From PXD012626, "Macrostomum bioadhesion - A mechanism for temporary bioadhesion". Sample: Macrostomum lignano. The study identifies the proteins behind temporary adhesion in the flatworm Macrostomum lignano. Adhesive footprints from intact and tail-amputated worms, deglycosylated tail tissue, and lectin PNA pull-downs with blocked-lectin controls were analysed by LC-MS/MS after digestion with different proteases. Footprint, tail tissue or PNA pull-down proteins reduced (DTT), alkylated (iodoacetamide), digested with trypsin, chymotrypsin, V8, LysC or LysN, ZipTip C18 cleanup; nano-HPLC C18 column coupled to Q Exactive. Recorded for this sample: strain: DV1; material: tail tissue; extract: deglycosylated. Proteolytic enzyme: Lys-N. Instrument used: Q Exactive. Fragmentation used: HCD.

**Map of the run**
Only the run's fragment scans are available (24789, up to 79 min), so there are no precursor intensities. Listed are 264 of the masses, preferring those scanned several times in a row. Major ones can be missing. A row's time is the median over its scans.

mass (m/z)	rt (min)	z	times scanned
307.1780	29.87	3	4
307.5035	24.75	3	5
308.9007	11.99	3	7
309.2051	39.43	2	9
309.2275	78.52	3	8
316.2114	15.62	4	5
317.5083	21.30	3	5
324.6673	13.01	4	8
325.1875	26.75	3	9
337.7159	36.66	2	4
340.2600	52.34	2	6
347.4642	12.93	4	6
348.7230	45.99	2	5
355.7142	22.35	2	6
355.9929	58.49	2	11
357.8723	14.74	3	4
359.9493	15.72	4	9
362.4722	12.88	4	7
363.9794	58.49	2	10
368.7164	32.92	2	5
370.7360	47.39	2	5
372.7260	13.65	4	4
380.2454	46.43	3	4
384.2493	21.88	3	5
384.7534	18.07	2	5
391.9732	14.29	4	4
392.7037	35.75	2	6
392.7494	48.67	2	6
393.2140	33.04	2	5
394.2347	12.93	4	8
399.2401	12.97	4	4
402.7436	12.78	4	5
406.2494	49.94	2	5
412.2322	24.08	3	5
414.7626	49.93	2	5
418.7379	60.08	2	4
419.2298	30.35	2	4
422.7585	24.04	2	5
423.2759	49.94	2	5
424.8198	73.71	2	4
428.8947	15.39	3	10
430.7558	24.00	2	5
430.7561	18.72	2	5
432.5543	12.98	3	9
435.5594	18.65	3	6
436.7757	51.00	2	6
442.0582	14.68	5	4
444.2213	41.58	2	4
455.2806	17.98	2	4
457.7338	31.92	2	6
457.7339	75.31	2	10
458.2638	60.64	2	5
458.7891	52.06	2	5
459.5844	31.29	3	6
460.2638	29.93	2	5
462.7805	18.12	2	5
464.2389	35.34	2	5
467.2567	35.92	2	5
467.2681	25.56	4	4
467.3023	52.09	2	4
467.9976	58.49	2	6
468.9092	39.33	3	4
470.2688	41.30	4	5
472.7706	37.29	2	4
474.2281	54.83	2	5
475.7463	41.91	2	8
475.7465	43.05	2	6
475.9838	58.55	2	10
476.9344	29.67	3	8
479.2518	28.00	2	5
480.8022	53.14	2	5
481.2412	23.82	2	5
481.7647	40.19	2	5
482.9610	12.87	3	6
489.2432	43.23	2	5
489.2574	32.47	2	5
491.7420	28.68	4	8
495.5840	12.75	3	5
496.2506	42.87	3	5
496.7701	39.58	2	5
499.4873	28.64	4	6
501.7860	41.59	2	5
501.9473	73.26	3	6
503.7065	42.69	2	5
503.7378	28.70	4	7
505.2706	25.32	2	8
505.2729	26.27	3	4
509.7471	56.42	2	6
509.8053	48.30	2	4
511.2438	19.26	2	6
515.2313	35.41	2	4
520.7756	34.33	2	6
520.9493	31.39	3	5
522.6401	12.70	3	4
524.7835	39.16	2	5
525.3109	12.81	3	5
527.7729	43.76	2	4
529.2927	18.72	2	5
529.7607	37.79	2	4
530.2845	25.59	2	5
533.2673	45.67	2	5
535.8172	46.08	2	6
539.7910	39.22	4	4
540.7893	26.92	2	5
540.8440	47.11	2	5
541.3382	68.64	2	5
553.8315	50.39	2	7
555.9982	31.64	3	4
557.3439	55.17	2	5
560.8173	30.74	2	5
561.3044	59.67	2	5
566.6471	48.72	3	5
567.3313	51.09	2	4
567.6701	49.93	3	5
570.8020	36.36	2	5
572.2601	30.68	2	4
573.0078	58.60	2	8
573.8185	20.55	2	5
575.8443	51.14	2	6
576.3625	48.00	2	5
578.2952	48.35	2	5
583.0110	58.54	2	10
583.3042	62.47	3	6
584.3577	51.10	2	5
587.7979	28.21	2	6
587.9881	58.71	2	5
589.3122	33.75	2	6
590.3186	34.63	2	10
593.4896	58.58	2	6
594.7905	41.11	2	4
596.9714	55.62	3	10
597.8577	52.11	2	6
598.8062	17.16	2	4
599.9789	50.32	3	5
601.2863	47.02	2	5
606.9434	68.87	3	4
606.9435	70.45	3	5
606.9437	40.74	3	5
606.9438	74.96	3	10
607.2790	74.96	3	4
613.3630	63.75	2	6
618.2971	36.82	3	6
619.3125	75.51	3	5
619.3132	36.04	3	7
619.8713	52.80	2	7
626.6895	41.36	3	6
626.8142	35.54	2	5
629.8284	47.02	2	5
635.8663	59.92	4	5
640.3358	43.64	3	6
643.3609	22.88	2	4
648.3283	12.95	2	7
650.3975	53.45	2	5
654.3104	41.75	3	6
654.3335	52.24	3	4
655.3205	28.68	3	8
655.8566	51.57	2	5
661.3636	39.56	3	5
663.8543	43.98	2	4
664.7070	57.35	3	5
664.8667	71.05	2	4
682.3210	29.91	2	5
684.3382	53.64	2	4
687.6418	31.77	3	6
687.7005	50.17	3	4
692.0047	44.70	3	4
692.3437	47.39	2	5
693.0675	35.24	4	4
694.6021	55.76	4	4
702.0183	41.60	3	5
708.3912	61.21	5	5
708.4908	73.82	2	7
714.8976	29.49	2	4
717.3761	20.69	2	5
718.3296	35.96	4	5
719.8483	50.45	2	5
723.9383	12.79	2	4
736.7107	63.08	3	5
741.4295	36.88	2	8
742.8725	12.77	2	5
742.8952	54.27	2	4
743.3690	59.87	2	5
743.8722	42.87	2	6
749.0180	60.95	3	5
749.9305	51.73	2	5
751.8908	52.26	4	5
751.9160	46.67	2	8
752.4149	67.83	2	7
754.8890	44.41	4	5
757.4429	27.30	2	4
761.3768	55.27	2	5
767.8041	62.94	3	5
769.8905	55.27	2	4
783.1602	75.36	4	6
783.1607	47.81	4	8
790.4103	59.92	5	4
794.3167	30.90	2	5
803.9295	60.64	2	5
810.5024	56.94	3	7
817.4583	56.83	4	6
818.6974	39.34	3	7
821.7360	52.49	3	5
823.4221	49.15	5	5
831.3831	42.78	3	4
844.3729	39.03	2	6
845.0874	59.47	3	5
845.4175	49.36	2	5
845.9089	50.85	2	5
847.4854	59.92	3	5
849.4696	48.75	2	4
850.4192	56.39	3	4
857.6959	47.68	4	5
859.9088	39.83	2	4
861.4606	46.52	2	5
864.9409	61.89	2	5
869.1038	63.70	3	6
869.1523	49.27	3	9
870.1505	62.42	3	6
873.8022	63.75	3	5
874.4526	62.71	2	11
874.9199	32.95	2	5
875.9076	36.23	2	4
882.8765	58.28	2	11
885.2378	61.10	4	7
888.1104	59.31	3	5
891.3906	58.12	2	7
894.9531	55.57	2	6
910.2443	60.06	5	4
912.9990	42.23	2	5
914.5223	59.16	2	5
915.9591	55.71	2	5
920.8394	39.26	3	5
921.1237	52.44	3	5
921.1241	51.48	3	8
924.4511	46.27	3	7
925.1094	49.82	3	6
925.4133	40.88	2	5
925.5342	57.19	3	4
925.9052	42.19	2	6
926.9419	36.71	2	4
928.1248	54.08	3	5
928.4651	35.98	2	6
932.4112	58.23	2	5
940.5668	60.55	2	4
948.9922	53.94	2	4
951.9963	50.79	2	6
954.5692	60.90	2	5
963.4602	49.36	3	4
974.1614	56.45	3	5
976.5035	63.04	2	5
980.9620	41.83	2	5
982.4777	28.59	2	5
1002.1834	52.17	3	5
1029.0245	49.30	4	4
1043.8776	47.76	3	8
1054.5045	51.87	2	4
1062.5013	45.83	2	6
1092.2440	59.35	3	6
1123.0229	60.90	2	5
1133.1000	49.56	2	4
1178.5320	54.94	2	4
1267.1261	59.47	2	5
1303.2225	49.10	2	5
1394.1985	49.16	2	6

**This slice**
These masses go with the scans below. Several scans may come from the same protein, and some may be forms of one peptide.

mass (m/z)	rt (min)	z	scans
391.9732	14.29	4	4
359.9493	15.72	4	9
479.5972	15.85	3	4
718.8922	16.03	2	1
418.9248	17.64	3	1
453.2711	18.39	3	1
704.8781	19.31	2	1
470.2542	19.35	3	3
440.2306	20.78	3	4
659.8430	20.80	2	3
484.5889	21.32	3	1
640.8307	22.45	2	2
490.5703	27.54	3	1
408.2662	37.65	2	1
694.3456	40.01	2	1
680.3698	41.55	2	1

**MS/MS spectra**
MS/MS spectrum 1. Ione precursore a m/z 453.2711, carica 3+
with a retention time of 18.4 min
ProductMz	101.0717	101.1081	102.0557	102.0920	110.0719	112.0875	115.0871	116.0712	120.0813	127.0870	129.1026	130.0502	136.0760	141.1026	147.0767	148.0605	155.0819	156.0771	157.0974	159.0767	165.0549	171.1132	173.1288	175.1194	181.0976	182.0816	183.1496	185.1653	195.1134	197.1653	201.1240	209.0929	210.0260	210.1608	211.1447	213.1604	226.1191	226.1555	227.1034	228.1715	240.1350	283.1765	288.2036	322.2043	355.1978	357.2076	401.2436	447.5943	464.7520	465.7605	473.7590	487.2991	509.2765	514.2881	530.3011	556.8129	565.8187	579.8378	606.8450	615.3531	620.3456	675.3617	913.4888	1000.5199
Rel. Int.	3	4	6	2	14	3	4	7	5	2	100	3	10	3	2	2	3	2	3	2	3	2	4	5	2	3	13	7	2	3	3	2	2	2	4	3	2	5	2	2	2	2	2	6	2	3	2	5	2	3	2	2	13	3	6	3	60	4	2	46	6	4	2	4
Ion assignments: 487.2991 [y4], 322.2043 [y5^2 +R], 465.7605 [y8^2 +SAE], 509.2765 [y9^2 +S], 565.8187 [y10^2 +L], 615.3531 [y11^2 +V], 228.1715 [b2 +KV], 913.4888 [y8-17], 1000.5199 [y9-17], 556.8129 [y10-18^2], 606.8450 [y11-17^2], 210.1608 [b2-18], 211.1447 [b2-17], 101.1081 [a1], 447.5943 [precursor-17^3], 101.0717 [Q immonium], 102.0557 [E immonium], 112.0875 [R-17 immonium]
Peptide call: KVLSSAERQRLA - 0.98
Protein: Catalase core domain-containing protein (BOX15_Mlig009428g2, A0A267H0T7)

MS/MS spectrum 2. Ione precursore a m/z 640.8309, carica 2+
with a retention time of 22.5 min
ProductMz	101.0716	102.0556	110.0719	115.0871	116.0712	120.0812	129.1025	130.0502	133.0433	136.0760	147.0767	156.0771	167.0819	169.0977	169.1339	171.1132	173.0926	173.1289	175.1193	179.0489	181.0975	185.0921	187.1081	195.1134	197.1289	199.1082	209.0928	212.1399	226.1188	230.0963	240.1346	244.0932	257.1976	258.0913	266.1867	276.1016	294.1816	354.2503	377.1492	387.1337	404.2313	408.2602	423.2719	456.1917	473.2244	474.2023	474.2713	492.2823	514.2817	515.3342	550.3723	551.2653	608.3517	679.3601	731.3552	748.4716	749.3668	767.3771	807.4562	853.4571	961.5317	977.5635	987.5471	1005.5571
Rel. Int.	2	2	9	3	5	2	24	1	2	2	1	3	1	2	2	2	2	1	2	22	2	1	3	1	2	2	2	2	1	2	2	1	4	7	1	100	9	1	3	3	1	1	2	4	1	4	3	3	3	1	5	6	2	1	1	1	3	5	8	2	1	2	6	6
Ion assignments: 179.0489 [y1 +C(cam)], 276.1016 [y2 +P], 377.1492 [y3 +T], 474.2023 [y4 +P], 767.3771 [y7 +PPV], 257.1976 [b2 +KK], 354.2503 [b3 +P], 514.2817 [b4 +C(cam)], 807.4562 [b7 +PPV], 404.2313 [b7^2], 1005.5571 [b9 +PT], 258.0913 [y2-18], 456.1917 [y4-18], 749.3668 [y7-18], 987.5471 [b9-18], 977.5635 [a9], 169.1339 [int PV-28], 171.1132 [int PT-28], 181.0975 [int PT-18], 195.1134 [int PP], 197.1289 [int PV], 199.1082 [int PT], 294.1816 [int PPV], 492.2823 [int PPVPT], 551.2653 [int PC(cam)PPV], 133.0433 [C(cam) immonium]
Peptide call: KKPC(cam)PPVPTPC(cam) - 0.99
Protein: VWFA domain-containing protein (A0A1I8JFZ9)

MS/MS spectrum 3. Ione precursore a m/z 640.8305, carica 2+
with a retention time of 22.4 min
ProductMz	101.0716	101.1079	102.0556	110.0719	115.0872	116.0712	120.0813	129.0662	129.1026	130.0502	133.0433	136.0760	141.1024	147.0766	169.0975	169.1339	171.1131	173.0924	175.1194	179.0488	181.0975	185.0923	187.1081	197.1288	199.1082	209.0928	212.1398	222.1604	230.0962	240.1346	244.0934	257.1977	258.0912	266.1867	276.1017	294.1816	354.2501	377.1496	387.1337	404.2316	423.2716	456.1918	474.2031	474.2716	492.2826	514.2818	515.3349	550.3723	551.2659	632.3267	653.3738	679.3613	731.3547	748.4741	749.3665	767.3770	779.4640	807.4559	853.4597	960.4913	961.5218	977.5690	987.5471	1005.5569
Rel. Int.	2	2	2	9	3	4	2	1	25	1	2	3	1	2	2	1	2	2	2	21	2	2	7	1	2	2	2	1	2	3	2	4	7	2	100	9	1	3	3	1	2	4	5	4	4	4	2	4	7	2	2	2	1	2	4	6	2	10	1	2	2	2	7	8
The same precursor as scan 2 and at about the same time. The peaks in common include scan 2's b7, b7^2, b9, y1, y2, y3, y4 and y7.
Ion assignments: 179.0488 [y1 +C(cam)], 276.1017 [y2 +P], 377.1496 [y3 +T], 474.2031 [y4 +P], 767.3770 [y7 +PPV], 257.1977 [b2 +KK], 354.2501 [b3 +P], 514.2818 [b4 +C(cam)], 807.4559 [b7 +PPV], 404.2316 [b7^2], 1005.5569 [b9 +PT], 258.0912 [y2-18], 456.1918 [y4-18], 749.3665 [y7-18], 987.5471 [b9-18], 101.1079 [a1], 779.4640 [a7], 169.1339 [int PV-28], 171.1131 [int PT-28], 181.0975 [int PT-18], 197.1288 [int PV], 199.1082 [int PT], 294.1816 [int PPV], 492.2826 [int PPVPT], 551.2659 [int PC(cam)PPV], 133.0433 [C(cam) immonium]
Peptide call: KKPC(cam)PPVPTPC(cam) - 0.99
Protein: VWFA domain-containing protein (A0A1I8JFZ9)

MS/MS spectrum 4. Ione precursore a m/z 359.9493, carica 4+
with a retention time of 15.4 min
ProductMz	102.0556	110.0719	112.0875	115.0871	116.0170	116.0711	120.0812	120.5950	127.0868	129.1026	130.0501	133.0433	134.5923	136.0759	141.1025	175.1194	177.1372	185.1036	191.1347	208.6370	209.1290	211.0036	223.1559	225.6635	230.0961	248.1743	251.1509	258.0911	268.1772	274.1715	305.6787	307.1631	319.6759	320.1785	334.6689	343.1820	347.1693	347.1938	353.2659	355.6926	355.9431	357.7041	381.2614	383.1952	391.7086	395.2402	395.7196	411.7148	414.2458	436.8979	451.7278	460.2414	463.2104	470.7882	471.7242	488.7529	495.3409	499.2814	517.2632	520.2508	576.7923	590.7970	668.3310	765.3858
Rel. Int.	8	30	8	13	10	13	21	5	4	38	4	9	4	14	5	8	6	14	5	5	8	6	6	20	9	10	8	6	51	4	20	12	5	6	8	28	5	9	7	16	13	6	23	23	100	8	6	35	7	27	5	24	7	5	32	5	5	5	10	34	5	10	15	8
Ion assignments: 116.0711 [y1 +P], 343.1820 [y5^2], 391.7086 [y6^2 +P], 471.7242 [y7^2 +C(cam)], 520.2508 [y8^2 +P], 347.1693 [y8^3], 576.7923 [y9^2 +L], 436.8979 [y10^3 +R], 495.3409 [b4], 248.1743 [b4^2], 258.0911 [y2-18], 668.3310 [y5-17], 334.6689 [y5-17^2], 765.3858 [y6-17], 383.1952 [y6-17^2], 463.2104 [y7-17^2], 268.1772 [b2-17], 134.5923 [b2-17^2], 381.2614 [b3-17], 191.1347 [b3-17^2], 319.6759 [b5-17^2], 355.6926 [precursor-17^4], 112.0875 [R-17 immonium], 133.0433 [C(cam) immonium], 355.9431 [precursor-17^4 M+1]
Peptide call: KRLPC(cam)PPRRC(cam)P - 0.50 / KRIPC(cam)PPRRC(cam)P - 0.50
These differ only by I and L, which have the same mass.
Protein: VWFA domain-containing protein (A0A1I8JFZ9)

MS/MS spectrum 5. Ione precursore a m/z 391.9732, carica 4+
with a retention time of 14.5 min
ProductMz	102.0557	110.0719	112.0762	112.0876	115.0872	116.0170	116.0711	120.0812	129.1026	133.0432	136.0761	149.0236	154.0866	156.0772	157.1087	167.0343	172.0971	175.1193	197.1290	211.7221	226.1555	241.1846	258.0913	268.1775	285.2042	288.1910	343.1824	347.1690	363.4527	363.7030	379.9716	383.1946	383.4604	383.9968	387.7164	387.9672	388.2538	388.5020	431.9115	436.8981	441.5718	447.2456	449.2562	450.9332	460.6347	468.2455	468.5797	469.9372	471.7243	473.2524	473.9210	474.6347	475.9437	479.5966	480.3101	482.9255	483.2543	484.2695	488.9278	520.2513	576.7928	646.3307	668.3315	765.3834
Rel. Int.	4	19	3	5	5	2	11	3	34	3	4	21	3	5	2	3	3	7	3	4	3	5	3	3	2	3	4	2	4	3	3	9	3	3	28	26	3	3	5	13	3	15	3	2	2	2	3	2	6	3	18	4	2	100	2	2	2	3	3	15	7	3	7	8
Ion assignments: 116.0711 [y1 +P], 343.1824 [y5^2], 471.7243 [y7^2 +C(cam)P], 520.2513 [y8^2 +P], 347.1690 [y8^3], 576.7928 [y9^2 +L], 436.8981 [y10^3 +R], 479.5966 [y11^3 +K], 129.1026 [b2^2 +KK], 258.0913 [y2-18], 668.3315 [y5-17], 765.3834 [y6-17], 383.1946 [y6-17^2], 646.3307 [y10-17^2], 387.7164 [precursor-17^4], 285.2042 [int KR], 112.0876 [R-17 immonium], 133.0432 [C(cam) immonium], 387.9672 [precursor-17^4 M+1]
Peptide call: KKRLPC(cam)PPRRC(cam)P - 0.50 / KKRIPC(cam)PPRRC(cam)P - 0.50
These differ only by I and L, which have the same mass.
Protein: VWFA domain-containing protein (A0A1I8JFZ9)

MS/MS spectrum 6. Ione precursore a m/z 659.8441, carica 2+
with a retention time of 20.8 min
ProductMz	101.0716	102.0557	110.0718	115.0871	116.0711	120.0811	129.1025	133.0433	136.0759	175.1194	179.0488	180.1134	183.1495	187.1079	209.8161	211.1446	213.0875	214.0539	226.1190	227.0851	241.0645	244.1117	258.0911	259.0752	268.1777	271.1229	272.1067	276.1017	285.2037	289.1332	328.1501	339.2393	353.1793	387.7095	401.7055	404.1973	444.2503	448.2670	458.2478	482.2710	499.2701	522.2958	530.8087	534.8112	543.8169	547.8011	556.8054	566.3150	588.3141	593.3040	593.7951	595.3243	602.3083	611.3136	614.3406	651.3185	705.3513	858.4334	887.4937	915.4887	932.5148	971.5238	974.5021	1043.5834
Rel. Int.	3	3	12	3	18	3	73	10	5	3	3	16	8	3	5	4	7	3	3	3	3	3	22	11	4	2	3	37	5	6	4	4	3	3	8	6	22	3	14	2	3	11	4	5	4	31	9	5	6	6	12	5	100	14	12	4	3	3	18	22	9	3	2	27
Ion assignments: 116.0711 [y1 +P], 276.1017 [y2 +C(cam)], 404.1973 [y3 +K], 285.2037 [b2 +KR], 448.2670 [b3 +Y], 705.3513 [b5 +PC(cam)], 353.1793 [b5^2], 401.7055 [b6^2 +P], 915.4887 [b7 +I], 458.2478 [b7^2], 1043.5834 [b8 +K], 522.2958 [b8^2], 602.3083 [b9^2 +C(cam)], 258.0911 [y2-18], 499.2701 [y4-18], 268.1777 [b2-17], 593.3040 [b9-18^2], 593.7951 [b9-17^2], 887.4937 [a7], 183.1495 [int PI-28], 211.1446 [int PI], 289.1332 [int KC(cam)], 339.2393 [int PIK], 133.0433 [C(cam) immonium], 136.0759 [Y immonium]
Peptide call: KRYPC(cam)PIKC(cam)P - 0.99
Protein: VWFA domain-containing protein (A0A1I8JFZ9)

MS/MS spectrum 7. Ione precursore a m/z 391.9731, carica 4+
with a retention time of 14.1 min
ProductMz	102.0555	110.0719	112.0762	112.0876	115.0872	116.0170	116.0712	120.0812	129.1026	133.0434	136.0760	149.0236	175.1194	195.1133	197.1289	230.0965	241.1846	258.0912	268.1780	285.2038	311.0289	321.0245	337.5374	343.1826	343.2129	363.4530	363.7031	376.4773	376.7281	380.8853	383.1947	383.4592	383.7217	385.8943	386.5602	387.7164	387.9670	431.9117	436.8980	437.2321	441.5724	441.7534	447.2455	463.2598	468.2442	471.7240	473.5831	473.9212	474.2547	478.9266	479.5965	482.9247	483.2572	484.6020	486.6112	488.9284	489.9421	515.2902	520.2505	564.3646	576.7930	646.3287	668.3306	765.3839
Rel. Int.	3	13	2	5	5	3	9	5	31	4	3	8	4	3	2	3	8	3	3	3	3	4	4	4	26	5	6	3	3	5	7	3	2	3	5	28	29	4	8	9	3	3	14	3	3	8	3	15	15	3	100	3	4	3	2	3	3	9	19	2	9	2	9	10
Ion assignments: 116.0712 [y1 +P], 343.1826 [y5^2], 471.7240 [y7^2 +C(cam)P], 520.2505 [y8^2 +P], 576.7930 [y9^2 +L], 436.8980 [y10^3 +R], 479.5965 [y11^3 +K], 129.1026 [b2^2 +KK], 258.0912 [y2-18], 668.3306 [y5-17], 765.3839 [y6-17], 383.1947 [y6-17^2], 646.3287 [y10-17^2], 383.7217 [b6-17^2], 387.7164 [precursor-17^4], 195.1133 [int PP], 285.2038 [int KR], 112.0876 [R-17 immonium], 133.0434 [C(cam) immonium], 387.9670 [precursor-17^4 M+1], 437.2321 [y10^3 M+1]
Peptide call: KKRLPC(cam)PPRRC(cam)P - 0.50 / KKRIPC(cam)PPRRC(cam)P - 0.50
These differ only by I and L, which have the same mass.
Protein: VWFA domain-containing protein (A0A1I8JFZ9)

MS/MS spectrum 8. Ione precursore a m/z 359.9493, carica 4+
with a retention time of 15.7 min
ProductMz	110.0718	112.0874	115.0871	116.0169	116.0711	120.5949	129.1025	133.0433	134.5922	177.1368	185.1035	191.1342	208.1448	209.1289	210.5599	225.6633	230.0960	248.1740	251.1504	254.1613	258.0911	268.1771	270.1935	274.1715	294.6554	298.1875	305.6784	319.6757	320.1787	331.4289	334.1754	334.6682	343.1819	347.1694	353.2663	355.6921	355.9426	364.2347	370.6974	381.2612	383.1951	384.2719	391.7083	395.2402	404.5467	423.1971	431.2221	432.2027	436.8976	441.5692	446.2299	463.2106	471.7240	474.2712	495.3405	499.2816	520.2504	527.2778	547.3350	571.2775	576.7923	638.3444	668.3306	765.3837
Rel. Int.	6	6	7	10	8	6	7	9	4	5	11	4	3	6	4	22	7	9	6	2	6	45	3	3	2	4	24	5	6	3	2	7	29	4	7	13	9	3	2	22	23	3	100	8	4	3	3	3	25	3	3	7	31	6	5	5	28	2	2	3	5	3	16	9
Ion assignments: 116.0711 [y1 +P], 432.2027 [y3 +RC(cam)], 294.6554 [y4^2 +R], 343.1819 [y5^2 +P], 391.7083 [y6^2 +P], 471.7240 [y7^2 +C(cam)], 520.2504 [y8^2 +P], 347.1694 [y8^3], 576.7923 [y9^2 +L], 436.8976 [y10^3 +R], 495.3405 [b4], 248.1740 [b4^2], 258.0911 [y2-18], 571.2775 [y4-17], 668.3306 [y5-17], 334.6682 [y5-17^2], 765.3837 [y6-17], 383.1951 [y6-17^2], 463.2106 [y7-17^2], 268.1771 [b2-17], 134.5922 [b2-17^2], 381.2612 [b3-17], 191.1342 [b3-17^2], 638.3444 [b5-17], 319.6757 [b5-17^2], 355.6921 [precursor-17^4], 254.1613 [int PR], 270.1935 [int RL], 527.2778 [int RLPC(cam)], 112.0874 [R-17 immonium], 133.0433 [C(cam) immonium], 355.9426 [precursor-17^4 M+1]
Peptide call: KRLPC(cam)PPRRC(cam)P - 0.50 / KRIPC(cam)PPRRC(cam)P - 0.50
These differ only by I and L, which have the same mass.
Protein: VWFA domain-containing protein (A0A1I8JFZ9)

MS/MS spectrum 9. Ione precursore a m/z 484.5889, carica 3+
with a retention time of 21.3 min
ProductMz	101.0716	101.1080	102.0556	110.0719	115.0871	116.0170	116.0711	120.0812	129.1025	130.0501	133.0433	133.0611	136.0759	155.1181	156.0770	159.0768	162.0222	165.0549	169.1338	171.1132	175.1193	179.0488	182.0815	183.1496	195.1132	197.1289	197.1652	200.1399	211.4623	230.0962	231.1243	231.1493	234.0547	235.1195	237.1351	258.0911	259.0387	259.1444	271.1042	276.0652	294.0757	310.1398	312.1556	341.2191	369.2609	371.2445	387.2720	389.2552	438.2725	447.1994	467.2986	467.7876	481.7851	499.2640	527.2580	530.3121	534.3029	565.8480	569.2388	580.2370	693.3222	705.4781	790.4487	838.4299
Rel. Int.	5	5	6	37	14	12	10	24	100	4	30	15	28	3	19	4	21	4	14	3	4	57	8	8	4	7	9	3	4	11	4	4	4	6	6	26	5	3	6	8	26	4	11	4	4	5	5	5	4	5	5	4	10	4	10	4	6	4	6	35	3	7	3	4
Ion assignments: 179.0488 [y1 +C(cam)], 294.0757 [y2 +D], 705.4781 [b6], 481.7851 [b8^2 +PC(cam)], 530.3121 [b9^2 +P], 276.0652 [y2-18], 101.1080 [a1], 312.1556 [int PVD], 569.2388 [int PC(cam)PVD], 110.0719 [H immonium], 133.0433 [C(cam) immonium]
Peptide call: KIVKHVPC(cam)PVDC(cam) - 0.90
Protein: VWFA domain-containing protein (A0A1I8JFZ9)

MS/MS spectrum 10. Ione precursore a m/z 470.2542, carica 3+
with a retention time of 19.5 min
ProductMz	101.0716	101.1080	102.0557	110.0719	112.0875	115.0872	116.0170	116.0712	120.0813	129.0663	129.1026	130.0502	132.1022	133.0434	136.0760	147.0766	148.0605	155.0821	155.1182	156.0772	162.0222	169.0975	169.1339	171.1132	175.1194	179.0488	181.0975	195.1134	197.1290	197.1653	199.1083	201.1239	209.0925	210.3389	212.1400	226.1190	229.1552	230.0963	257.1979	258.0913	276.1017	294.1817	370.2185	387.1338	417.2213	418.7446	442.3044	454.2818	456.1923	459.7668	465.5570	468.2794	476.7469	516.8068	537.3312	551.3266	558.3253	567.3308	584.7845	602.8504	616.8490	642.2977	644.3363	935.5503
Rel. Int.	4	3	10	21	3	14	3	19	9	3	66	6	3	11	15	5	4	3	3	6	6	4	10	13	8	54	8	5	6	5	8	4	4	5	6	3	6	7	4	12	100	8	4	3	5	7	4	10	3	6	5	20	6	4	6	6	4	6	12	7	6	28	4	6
Against scan 2, this peptide measures about 128.09 Da heavier. Recurring here: that scan's b2, y1 and y2. Shifted by that mass, divided by the ion's charge: scan 2's b7 to 935.5503 (b8 here), b7^2 to 468.2794 (b8^2 here).
Ion assignments: 179.0488 [y1 +C(cam)], 276.1017 [y2 +P], 257.1979 [b2 +KK], 129.1026 [b2^2], 370.2185 [b6^2], 418.7446 [b7^2 +P], 935.5503 [b8 +V], 468.2794 [b8^2], 516.8068 [b9^2 +P], 567.3308 [b10^2 +T], 258.0913 [y2-18], 456.1923 [y4-18], 459.7668 [b8-17^2], 558.3253 [b10-18^2], 101.1080 [a1], 169.1339 [int PV-28], 171.1132 [int PT-28], 181.0975 [int PT-18], 195.1134 [int PP], 197.1290 [int PV], 199.1083 [int PT], 294.1817 [int PPV], 133.0434 [C(cam) immonium]
Peptide call: KKKPC(cam)PPVPTPC(cam) - 0.99
Protein: VWFA domain-containing protein (A0A1I8JFZ9)

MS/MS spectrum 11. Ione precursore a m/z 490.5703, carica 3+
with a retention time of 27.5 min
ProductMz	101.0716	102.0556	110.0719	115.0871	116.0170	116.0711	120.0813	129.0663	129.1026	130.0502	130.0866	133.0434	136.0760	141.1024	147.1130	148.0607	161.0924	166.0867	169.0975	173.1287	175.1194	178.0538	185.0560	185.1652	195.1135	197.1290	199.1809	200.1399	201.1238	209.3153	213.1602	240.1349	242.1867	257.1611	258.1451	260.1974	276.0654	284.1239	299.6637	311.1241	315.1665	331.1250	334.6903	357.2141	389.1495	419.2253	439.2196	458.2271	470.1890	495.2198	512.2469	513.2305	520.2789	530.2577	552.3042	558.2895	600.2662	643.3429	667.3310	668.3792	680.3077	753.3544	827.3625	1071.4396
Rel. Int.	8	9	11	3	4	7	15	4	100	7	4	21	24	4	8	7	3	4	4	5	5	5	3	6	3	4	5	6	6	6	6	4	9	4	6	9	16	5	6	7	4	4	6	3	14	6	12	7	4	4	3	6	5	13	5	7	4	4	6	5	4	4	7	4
Ion assignments: nothing assigned
Peptide call: none found

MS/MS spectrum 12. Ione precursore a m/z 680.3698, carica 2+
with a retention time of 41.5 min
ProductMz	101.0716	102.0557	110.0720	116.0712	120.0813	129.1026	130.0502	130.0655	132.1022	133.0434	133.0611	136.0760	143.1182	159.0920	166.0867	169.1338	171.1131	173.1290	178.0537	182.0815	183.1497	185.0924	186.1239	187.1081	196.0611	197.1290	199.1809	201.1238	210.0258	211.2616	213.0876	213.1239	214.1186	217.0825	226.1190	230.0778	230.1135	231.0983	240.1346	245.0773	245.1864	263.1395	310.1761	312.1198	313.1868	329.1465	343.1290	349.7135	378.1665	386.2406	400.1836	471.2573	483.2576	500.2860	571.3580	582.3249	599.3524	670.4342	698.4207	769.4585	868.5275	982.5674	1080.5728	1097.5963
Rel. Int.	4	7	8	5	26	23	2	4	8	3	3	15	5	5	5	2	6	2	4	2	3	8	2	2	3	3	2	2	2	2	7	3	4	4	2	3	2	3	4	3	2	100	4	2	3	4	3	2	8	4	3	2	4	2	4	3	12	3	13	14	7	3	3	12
Ion assignments: nothing assigned
Peptide call: none found

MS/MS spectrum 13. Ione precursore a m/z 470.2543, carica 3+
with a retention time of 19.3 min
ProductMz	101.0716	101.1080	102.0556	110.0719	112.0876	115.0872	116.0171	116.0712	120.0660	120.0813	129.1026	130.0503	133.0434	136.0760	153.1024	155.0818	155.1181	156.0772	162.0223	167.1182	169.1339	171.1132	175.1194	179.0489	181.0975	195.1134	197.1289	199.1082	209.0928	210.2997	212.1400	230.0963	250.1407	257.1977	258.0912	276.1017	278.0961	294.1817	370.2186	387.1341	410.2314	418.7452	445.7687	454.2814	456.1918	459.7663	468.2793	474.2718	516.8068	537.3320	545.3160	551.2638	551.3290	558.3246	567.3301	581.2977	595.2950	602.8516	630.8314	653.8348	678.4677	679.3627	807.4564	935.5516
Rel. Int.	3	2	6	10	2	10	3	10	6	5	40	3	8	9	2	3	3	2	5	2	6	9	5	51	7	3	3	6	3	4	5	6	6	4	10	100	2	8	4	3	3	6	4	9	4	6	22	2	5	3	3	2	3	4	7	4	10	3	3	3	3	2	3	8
Same precursor as scan 10 and at about the same time. The peaks in common include scan 10's b6^2, b7^2, b8, b8^2, b9^2, b10^2, y1 and y2.
Ion assignments: 179.0489 [y1 +C(cam)], 276.1017 [y2 +P], 257.1977 [b2 +KK], 129.1026 [b2^2], 370.2186 [b6^2], 418.7452 [b7^2 +P], 935.5516 [b8 +V], 468.2793 [b8^2], 516.8068 [b9^2 +P], 567.3301 [b10^2 +T], 258.0912 [y2-18], 456.1918 [y4-18], 410.2314 [b7-17^2], 459.7663 [b8-17^2], 558.3246 [b10-18^2], 101.1080 [a1], 167.1182 [int PP-28], 169.1339 [int PV-28], 171.1132 [int PT-28], 181.0975 [int PT-18], 195.1134 [int PP], 197.1289 [int PV], 199.1082 [int PT], 294.1817 [int PPV], 551.2638 [int PC(cam)PPV], 133.0434 [C(cam) immonium]
Peptide call: KKKPC(cam)PPVPTPC(cam) - 0.99
Protein: VWFA domain-containing protein (A0A1I8JFZ9)

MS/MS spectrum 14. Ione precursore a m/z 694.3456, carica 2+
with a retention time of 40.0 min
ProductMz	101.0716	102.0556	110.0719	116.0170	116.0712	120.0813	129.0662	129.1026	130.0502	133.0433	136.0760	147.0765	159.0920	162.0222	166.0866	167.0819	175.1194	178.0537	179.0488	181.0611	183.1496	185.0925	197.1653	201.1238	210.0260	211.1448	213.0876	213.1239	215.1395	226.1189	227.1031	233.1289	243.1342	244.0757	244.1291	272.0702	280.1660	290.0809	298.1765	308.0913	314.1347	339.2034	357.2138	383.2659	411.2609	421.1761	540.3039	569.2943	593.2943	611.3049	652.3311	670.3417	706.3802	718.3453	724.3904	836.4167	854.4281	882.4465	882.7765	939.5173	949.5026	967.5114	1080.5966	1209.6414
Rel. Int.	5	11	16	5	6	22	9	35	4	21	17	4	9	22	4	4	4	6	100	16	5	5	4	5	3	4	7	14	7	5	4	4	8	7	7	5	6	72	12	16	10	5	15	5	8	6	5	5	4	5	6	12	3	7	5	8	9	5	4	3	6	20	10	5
Ion assignments: 179.0488 [y1 +C(cam)], 308.0913 [y2 +E], 421.1761 [y3 +L], 718.3453 [y6 +PSL], 244.1291 [b2 +KD], 357.2138 [b3 +L], 569.2943 [b5 +PD], 670.3417 [b6 +T], 854.4281 [b8 +PS], 967.5114 [b9 +L], 1080.5966 [b10 +L], 1209.6414 [b11 +E], 290.0809 [y2-18], 226.1189 [b2-18], 227.1031 [b2-17], 339.2034 [b3-18], 652.3311 [b6-18], 836.4167 [b8-18], 949.5026 [b9-18], 939.5173 [a9], 167.0819 [int PS-18], 183.1496 [int LP-28], 185.0925 [int PS], 201.1238 [int SL], 211.1448 [int LP], 213.0876 [int PD], 215.1395 [int LE-28], 243.1342 [int LE], 280.1660 [int PSL-18], 298.1765 [int PSL], 314.1347 [int PDT], 411.2609 [int PSLL], 540.3039 [int PSLLE], 611.3049 [int PDTPSL], 102.0556 [E immonium], 133.0433 [C(cam) immonium]
Peptide call: KDLPDTPSLLEC(cam) - 0.99
Protein: Malic enzyme (A0A1I8I178)

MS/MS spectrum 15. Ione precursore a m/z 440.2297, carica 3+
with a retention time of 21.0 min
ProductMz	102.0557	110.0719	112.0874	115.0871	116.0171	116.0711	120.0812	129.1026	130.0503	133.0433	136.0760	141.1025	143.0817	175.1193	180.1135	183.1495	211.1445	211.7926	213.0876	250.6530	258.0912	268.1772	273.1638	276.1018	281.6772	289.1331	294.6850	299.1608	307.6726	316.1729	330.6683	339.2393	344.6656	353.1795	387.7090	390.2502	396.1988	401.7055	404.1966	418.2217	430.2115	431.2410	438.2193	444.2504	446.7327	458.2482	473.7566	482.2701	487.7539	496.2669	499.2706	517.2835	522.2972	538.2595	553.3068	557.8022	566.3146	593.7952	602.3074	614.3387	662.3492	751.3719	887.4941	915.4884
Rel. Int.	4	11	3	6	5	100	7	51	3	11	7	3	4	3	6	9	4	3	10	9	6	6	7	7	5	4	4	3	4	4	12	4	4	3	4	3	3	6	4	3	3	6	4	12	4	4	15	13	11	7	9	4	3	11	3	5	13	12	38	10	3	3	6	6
The same neutral mass as scan 6, in a different charge state and at about the same time. Shared peaks include that scan's b6^2, b7, b7^2, b8^2, b9^2, y1, y2 and y3.
Ion assignments: 116.0711 [y1 +P], 276.1018 [y2 +C(cam)], 404.1966 [y3 +K], 517.2835 [y4 +I], 614.3387 [y5 +P], 307.6726 [y5^2], 273.1638 [b4^2], 353.1795 [b5^2 +C(cam)], 401.7055 [b6^2 +P], 915.4884 [b7 +I], 458.2482 [b7^2], 522.2972 [b8^2 +K], 602.3074 [b9^2 +C(cam)], 258.0912 [y2-18], 499.2706 [y4-18], 299.1608 [y5-17^2], 268.1772 [b2-17], 431.2410 [b3-17], 344.6656 [b5-17^2], 593.7952 [b9-17^2], 887.4941 [a7], 183.1495 [int PI-28], 211.1445 [int PI], 289.1331 [int KC(cam)], 339.2393 [int PIK], 112.0874 [R-17 immonium], 133.0433 [C(cam) immonium], 136.0760 [Y immonium]
Peptide call: KRYPC(cam)PIKC(cam)P - 0.99
Protein: VWFA domain-containing protein (A0A1I8JFZ9)

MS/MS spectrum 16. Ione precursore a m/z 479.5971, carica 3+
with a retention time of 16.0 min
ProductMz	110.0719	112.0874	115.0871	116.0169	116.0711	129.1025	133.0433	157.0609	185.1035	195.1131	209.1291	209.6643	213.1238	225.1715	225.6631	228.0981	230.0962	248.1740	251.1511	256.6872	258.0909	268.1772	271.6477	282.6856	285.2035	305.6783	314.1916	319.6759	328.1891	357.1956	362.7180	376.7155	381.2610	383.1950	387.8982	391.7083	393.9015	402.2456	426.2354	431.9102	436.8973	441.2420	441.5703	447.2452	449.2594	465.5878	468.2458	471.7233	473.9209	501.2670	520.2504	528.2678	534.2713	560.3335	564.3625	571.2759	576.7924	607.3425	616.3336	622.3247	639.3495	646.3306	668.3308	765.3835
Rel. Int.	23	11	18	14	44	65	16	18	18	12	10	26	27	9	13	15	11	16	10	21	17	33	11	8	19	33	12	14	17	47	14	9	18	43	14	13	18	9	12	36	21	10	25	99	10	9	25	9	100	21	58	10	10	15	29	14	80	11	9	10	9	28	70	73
Ion assignments: 116.0711 [y1 +P], 391.7083 [y6^2], 471.7233 [y7^2 +C(cam)], 520.2504 [y8^2 +P], 576.7924 [y9^2 +L], 436.8973 [y10^3 +R], 285.2035 [b2 +KR], 248.1740 [b4^2 +LP], 328.1891 [b5^2 +C(cam)], 376.7155 [b6^2 +P], 258.0909 [y2-18], 571.2759 [y4-17], 668.3308 [y5-17], 765.3835 [y6-17], 383.1950 [y6-17^2], 646.3306 [y10-17^2], 268.1772 [b2-17], 381.2610 [b3-17], 319.6759 [b5-17^2], 473.9209 [precursor-17^3], 195.1131 [int PP], 112.0874 [R-17 immonium], 133.0433 [C(cam) immonium]
Peptide call: KRLPC(cam)PPRRC(cam)P - 0.50 / KRIPC(cam)PPRRC(cam)P - 0.50
These differ only by I and L, which have the same mass.
Protein: VWFA domain-containing protein (A0A1I8JFZ9)

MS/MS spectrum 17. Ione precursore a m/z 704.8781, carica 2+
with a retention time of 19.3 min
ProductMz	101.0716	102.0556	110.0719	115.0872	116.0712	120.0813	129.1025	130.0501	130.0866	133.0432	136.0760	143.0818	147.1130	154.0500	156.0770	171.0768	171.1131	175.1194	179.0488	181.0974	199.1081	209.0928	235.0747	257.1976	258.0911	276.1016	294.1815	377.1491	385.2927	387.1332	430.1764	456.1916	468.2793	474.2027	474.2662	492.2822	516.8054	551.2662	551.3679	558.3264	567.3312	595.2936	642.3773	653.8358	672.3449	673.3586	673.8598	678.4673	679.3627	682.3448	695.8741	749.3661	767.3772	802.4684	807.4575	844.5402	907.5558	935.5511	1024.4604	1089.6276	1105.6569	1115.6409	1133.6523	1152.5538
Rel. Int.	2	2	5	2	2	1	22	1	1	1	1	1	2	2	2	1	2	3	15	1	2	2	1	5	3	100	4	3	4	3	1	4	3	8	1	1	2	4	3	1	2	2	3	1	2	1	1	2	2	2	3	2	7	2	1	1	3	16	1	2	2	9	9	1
Same neutral mass as scan 13, at another charge and at about the same time. The peaks in common include that scan's b2, b8, b8^2, b9^2, b10^2, y1 and y2.
Ion assignments: 179.0488 [y1 +C(cam)], 276.1016 [y2 +P], 377.1491 [y3 +T], 474.2027 [y4 +P], 767.3772 [y7 +PPV], 1024.4604 [y9 +PC(cam)], 1152.5538 [y10 +K], 257.1976 [b2 +KK], 385.2927 [b3 +K], 642.3773 [b5 +PC(cam)], 935.5511 [b8 +PPV], 468.2793 [b8^2], 516.8054 [b9^2 +P], 1133.6523 [b10 +T], 567.3312 [b10^2], 258.0911 [y2-18], 456.1916 [y4-18], 749.3661 [y7-18], 1115.6409 [b10-18], 558.3264 [b10-18^2], 907.5558 [a8], 1105.6569 [a10], 695.8741 [precursor-18^2], 171.1131 [int PT-28], 181.0974 [int PT-18], 199.1081 [int PT], 294.1815 [int PPV], 492.2822 [int PPVPT], 551.2662 [int PC(cam)PPV], 133.0432 [C(cam) immonium]
Peptide call: KKKPC(cam)PPVPTPC(cam) - 0.99
Protein: VWFA domain-containing protein (A0A1I8JFZ9)

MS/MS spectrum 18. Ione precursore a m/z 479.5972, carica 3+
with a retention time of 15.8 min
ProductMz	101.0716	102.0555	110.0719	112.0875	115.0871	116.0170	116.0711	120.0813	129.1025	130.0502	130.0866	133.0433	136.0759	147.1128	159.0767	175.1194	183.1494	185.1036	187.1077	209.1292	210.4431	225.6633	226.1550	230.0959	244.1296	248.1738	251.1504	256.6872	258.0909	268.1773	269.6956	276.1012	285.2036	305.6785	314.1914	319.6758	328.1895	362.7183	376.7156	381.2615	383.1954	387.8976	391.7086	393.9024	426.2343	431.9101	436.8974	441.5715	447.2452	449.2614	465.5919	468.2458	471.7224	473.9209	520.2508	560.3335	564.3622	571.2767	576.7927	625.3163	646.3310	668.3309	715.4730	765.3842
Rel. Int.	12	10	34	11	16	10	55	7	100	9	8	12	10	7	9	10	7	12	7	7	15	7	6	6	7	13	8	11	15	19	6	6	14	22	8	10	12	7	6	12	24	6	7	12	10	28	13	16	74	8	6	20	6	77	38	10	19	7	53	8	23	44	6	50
Ion assignments: 116.0711 [y1 +P], 276.1012 [y2 +C(cam)], 391.7086 [y6^2], 471.7224 [y7^2 +C(cam)], 520.2508 [y8^2 +P], 576.7927 [y9^2 +L], 436.8974 [y10^3 +R], 285.2036 [b2 +KR], 248.1738 [b4^2 +LP], 328.1895 [b5^2 +C(cam)], 376.7156 [b6^2 +P], 258.0909 [y2-18], 571.2767 [y4-17], 668.3309 [y5-17], 765.3842 [y6-17], 383.1954 [y6-17^2], 646.3310 [y10-17^2], 268.1773 [b2-17], 381.2615 [b3-17], 319.6758 [b5-17^2], 473.9209 [precursor-17^3], 112.0875 [R-17 immonium], 133.0433 [C(cam) immonium]
Peptide call: KRLPC(cam)PPRRC(cam)P - 0.50 / KRIPC(cam)PPRRC(cam)P - 0.50
These differ only by I and L, which have the same mass.
Protein: VWFA domain-containing protein (A0A1I8JFZ9)

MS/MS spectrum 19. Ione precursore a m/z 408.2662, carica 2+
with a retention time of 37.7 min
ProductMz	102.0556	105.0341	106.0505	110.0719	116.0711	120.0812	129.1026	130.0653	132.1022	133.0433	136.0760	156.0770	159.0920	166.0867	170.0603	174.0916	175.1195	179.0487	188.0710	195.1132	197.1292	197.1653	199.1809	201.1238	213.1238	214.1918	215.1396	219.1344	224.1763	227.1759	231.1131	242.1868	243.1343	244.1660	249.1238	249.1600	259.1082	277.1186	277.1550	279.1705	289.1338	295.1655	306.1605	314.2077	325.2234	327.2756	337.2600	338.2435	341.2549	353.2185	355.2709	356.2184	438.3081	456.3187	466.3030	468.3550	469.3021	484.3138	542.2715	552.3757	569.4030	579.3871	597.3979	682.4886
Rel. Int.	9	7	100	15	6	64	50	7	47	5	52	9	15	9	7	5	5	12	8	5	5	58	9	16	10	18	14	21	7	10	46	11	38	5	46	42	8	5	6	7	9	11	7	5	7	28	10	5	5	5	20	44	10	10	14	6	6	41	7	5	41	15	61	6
Ion assignments: 106.0505 [y1 +S], 219.1344 [y2 +L], 242.1868 [b2 +KI], 355.2709 [b3 +I], 484.3138 [b4 +E], 597.3979 [b5 +I], 201.1238 [y2-18], 314.2077 [y3-18], 224.1763 [b2-18], 337.2600 [b3-18], 338.2435 [b3-17], 466.3030 [b4-18], 579.3871 [b5-18], 214.1918 [a2], 327.2756 [a3], 456.3187 [a4], 569.4030 [a5], 356.2184 [int IIE], 469.3021 [int IIEI], 102.0556 [E immonium]
Peptide call: KIIEILS - 0.90
Protein: VWFA domain-containing protein (A0A1I8JFZ9)

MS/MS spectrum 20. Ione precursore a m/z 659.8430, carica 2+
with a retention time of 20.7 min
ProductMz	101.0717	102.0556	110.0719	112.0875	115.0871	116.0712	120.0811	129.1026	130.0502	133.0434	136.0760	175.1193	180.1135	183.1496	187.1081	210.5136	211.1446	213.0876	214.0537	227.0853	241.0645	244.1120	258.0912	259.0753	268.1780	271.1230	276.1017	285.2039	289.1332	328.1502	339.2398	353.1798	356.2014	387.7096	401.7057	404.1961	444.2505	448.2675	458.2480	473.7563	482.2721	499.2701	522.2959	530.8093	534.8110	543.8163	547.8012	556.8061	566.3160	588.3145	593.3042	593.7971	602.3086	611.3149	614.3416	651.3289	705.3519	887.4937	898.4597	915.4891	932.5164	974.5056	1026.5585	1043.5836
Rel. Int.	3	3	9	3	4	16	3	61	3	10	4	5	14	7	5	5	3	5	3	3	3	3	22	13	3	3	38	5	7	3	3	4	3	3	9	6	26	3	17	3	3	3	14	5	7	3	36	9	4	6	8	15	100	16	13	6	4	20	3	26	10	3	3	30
The same precursor as scan 6 and at about the same time. The peaks in common include scan 6's b7, b7^2, b8, b8^2, b9^2, y1, y2 and y3.
Ion assignments: 116.0712 [y1 +P], 276.1017 [y2 +C(cam)], 404.1961 [y3 +K], 285.2039 [b2 +KR], 448.2675 [b3 +Y], 705.3519 [b5 +PC(cam)], 353.1798 [b5^2], 401.7057 [b6^2 +P], 915.4891 [b7 +I], 458.2480 [b7^2], 1043.5836 [b8 +K], 522.2959 [b8^2], 602.3086 [b9^2 +C(cam)], 258.0912 [y2-18], 499.2701 [y4-18], 268.1780 [b2-17], 898.4597 [b7-17], 1026.5585 [b8-17], 593.3042 [b9-18^2], 593.7971 [b9-17^2], 887.4937 [a7], 651.3289 [precursor-17^2], 183.1496 [int PI-28], 211.1446 [int PI], 289.1332 [int KC(cam)], 339.2398 [int PIK], 112.0875 [R-17 immonium], 133.0434 [C(cam) immonium], 136.0760 [Y immonium]
Peptide call: KRYPC(cam)PIKC(cam)P - 0.99
Protein: VWFA domain-containing protein (A0A1I8JFZ9)

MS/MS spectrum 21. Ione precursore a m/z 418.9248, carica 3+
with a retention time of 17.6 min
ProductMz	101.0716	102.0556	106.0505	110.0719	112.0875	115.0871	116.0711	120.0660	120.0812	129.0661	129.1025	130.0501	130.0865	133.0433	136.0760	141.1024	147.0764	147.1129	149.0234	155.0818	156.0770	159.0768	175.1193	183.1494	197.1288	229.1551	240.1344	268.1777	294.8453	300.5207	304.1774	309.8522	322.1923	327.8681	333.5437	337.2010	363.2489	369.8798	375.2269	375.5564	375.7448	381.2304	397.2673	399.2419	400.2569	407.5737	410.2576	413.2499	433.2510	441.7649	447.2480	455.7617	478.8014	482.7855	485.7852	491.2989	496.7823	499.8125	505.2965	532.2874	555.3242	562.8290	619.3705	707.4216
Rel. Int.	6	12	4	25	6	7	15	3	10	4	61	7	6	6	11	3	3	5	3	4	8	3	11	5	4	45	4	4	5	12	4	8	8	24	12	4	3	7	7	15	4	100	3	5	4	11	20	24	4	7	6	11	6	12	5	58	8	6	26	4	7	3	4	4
Ion assignments: 229.1551 [y2 +PL], 485.7852 [y8^2], 555.3242 [y9-17^2], 268.1777 [b2-17], 375.7448 [b6-17^2], 455.7617 [b7-17^2], 505.2965 [b8-17^2], 413.2499 [precursor-17^3], 112.0875 [R-17 immonium], 133.0433 [C(cam) immonium]
Peptide call: KRIRGRC(cam)VPL - 0.60
Protein: VWFA domain-containing protein (A0A1I8JFZ9), if the peptide is right

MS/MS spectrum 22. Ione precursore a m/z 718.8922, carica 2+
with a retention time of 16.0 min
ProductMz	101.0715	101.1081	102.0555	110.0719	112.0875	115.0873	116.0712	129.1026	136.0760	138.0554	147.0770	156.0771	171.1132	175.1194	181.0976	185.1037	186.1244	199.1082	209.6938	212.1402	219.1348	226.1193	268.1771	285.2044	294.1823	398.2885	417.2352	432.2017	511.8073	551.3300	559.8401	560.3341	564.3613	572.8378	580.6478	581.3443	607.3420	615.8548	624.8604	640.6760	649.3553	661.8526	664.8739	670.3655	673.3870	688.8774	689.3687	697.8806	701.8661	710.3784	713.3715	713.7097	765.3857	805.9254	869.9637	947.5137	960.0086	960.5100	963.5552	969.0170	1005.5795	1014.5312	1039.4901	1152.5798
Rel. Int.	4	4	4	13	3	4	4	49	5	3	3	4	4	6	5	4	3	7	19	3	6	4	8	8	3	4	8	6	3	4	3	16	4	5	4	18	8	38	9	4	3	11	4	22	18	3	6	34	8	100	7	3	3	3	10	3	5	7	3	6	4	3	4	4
Ion assignments: 116.0712 [y1 +P], 432.2017 [y3 +RC(cam)], 1039.4901 [y8], 1152.5798 [y9 +L], 285.2044 [b2 +KR], 398.2885 [b3 +L], 1005.5795 [b8], 581.3443 [b9^2 +R], 765.3857 [y6-17], 268.1771 [b2-17], 101.1081 [a1], 710.3784 [precursor-17^2], 112.0875 [R-17 immonium]
Peptide call: KRLPC(cam)PPRRC(cam)P - 0.50 / KRIPC(cam)PPRRC(cam)P - 0.50
These differ only by I and L, which have the same mass.
Protein: VWFA domain-containing protein (A0A1I8JFZ9)

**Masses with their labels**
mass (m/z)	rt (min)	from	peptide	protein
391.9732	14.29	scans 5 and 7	KKRLPC(cam)PPRRC(cam)P (I or L uncertain)	VWFA domain-containing protein (A0A1I8JFZ9)
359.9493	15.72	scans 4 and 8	KRLPC(cam)PPRRC(cam)P (I or L uncertain)	VWFA domain-containing protein (A0A1I8JFZ9)
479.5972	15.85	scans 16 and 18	KRLPC(cam)PPRRC(cam)P (I or L uncertain)	VWFA domain-containing protein (A0A1I8JFZ9)
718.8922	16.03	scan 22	KRLPC(cam)PPRRC(cam)P (I or L uncertain)	VWFA domain-containing protein (A0A1I8JFZ9)
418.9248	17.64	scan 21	KRIRGRC(cam)VPL (uncertain)	VWFA domain-containing protein (A0A1I8JFZ9), if the peptide is right
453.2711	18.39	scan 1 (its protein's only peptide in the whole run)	KVLSSAERQRLA	Catalase core domain-containing protein (A0A267H0T7) (rests on one peptide)
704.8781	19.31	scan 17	KKKPC(cam)PPVPTPC(cam)	VWFA domain-containing protein (A0A1I8JFZ9)
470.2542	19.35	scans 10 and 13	KKKPC(cam)PPVPTPC(cam)	VWFA domain-containing protein (A0A1I8JFZ9)
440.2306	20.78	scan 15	KRYPC(cam)PIKC(cam)P	VWFA domain-containing protein (A0A1I8JFZ9)
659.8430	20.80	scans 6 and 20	KRYPC(cam)PIKC(cam)P	VWFA domain-containing protein (A0A1I8JFZ9)
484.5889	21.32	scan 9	KIVKHVPC(cam)PVDC(cam)	VWFA domain-containing protein (A0A1I8JFZ9)
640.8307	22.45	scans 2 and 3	KKPC(cam)PPVPTPC(cam)	VWFA domain-containing protein (A0A1I8JFZ9)
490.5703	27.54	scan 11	unknown	-
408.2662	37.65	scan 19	KIIEILS	VWFA domain-containing protein (A0A1I8JFZ9)
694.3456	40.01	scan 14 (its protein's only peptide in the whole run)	KDLPDTPSLLEC(cam)	Malic enzyme (A0A1I8I178) (rests on one peptide)
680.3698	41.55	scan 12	unknown	-

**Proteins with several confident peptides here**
- Scans 2, 3, 4, 5, 6, 7, 8, 9, 10, 13, 15, 16, 17, 18, 19, 20 and 22: 7 peptides of VWFA domain-containing protein (A0A1I8JFZ9). These scans cover residues 1546-1555, 1604-1615, 1653-1664, 4747-4758 and 4831-4837 of its 5061 residues. Scan 21 may belong here too.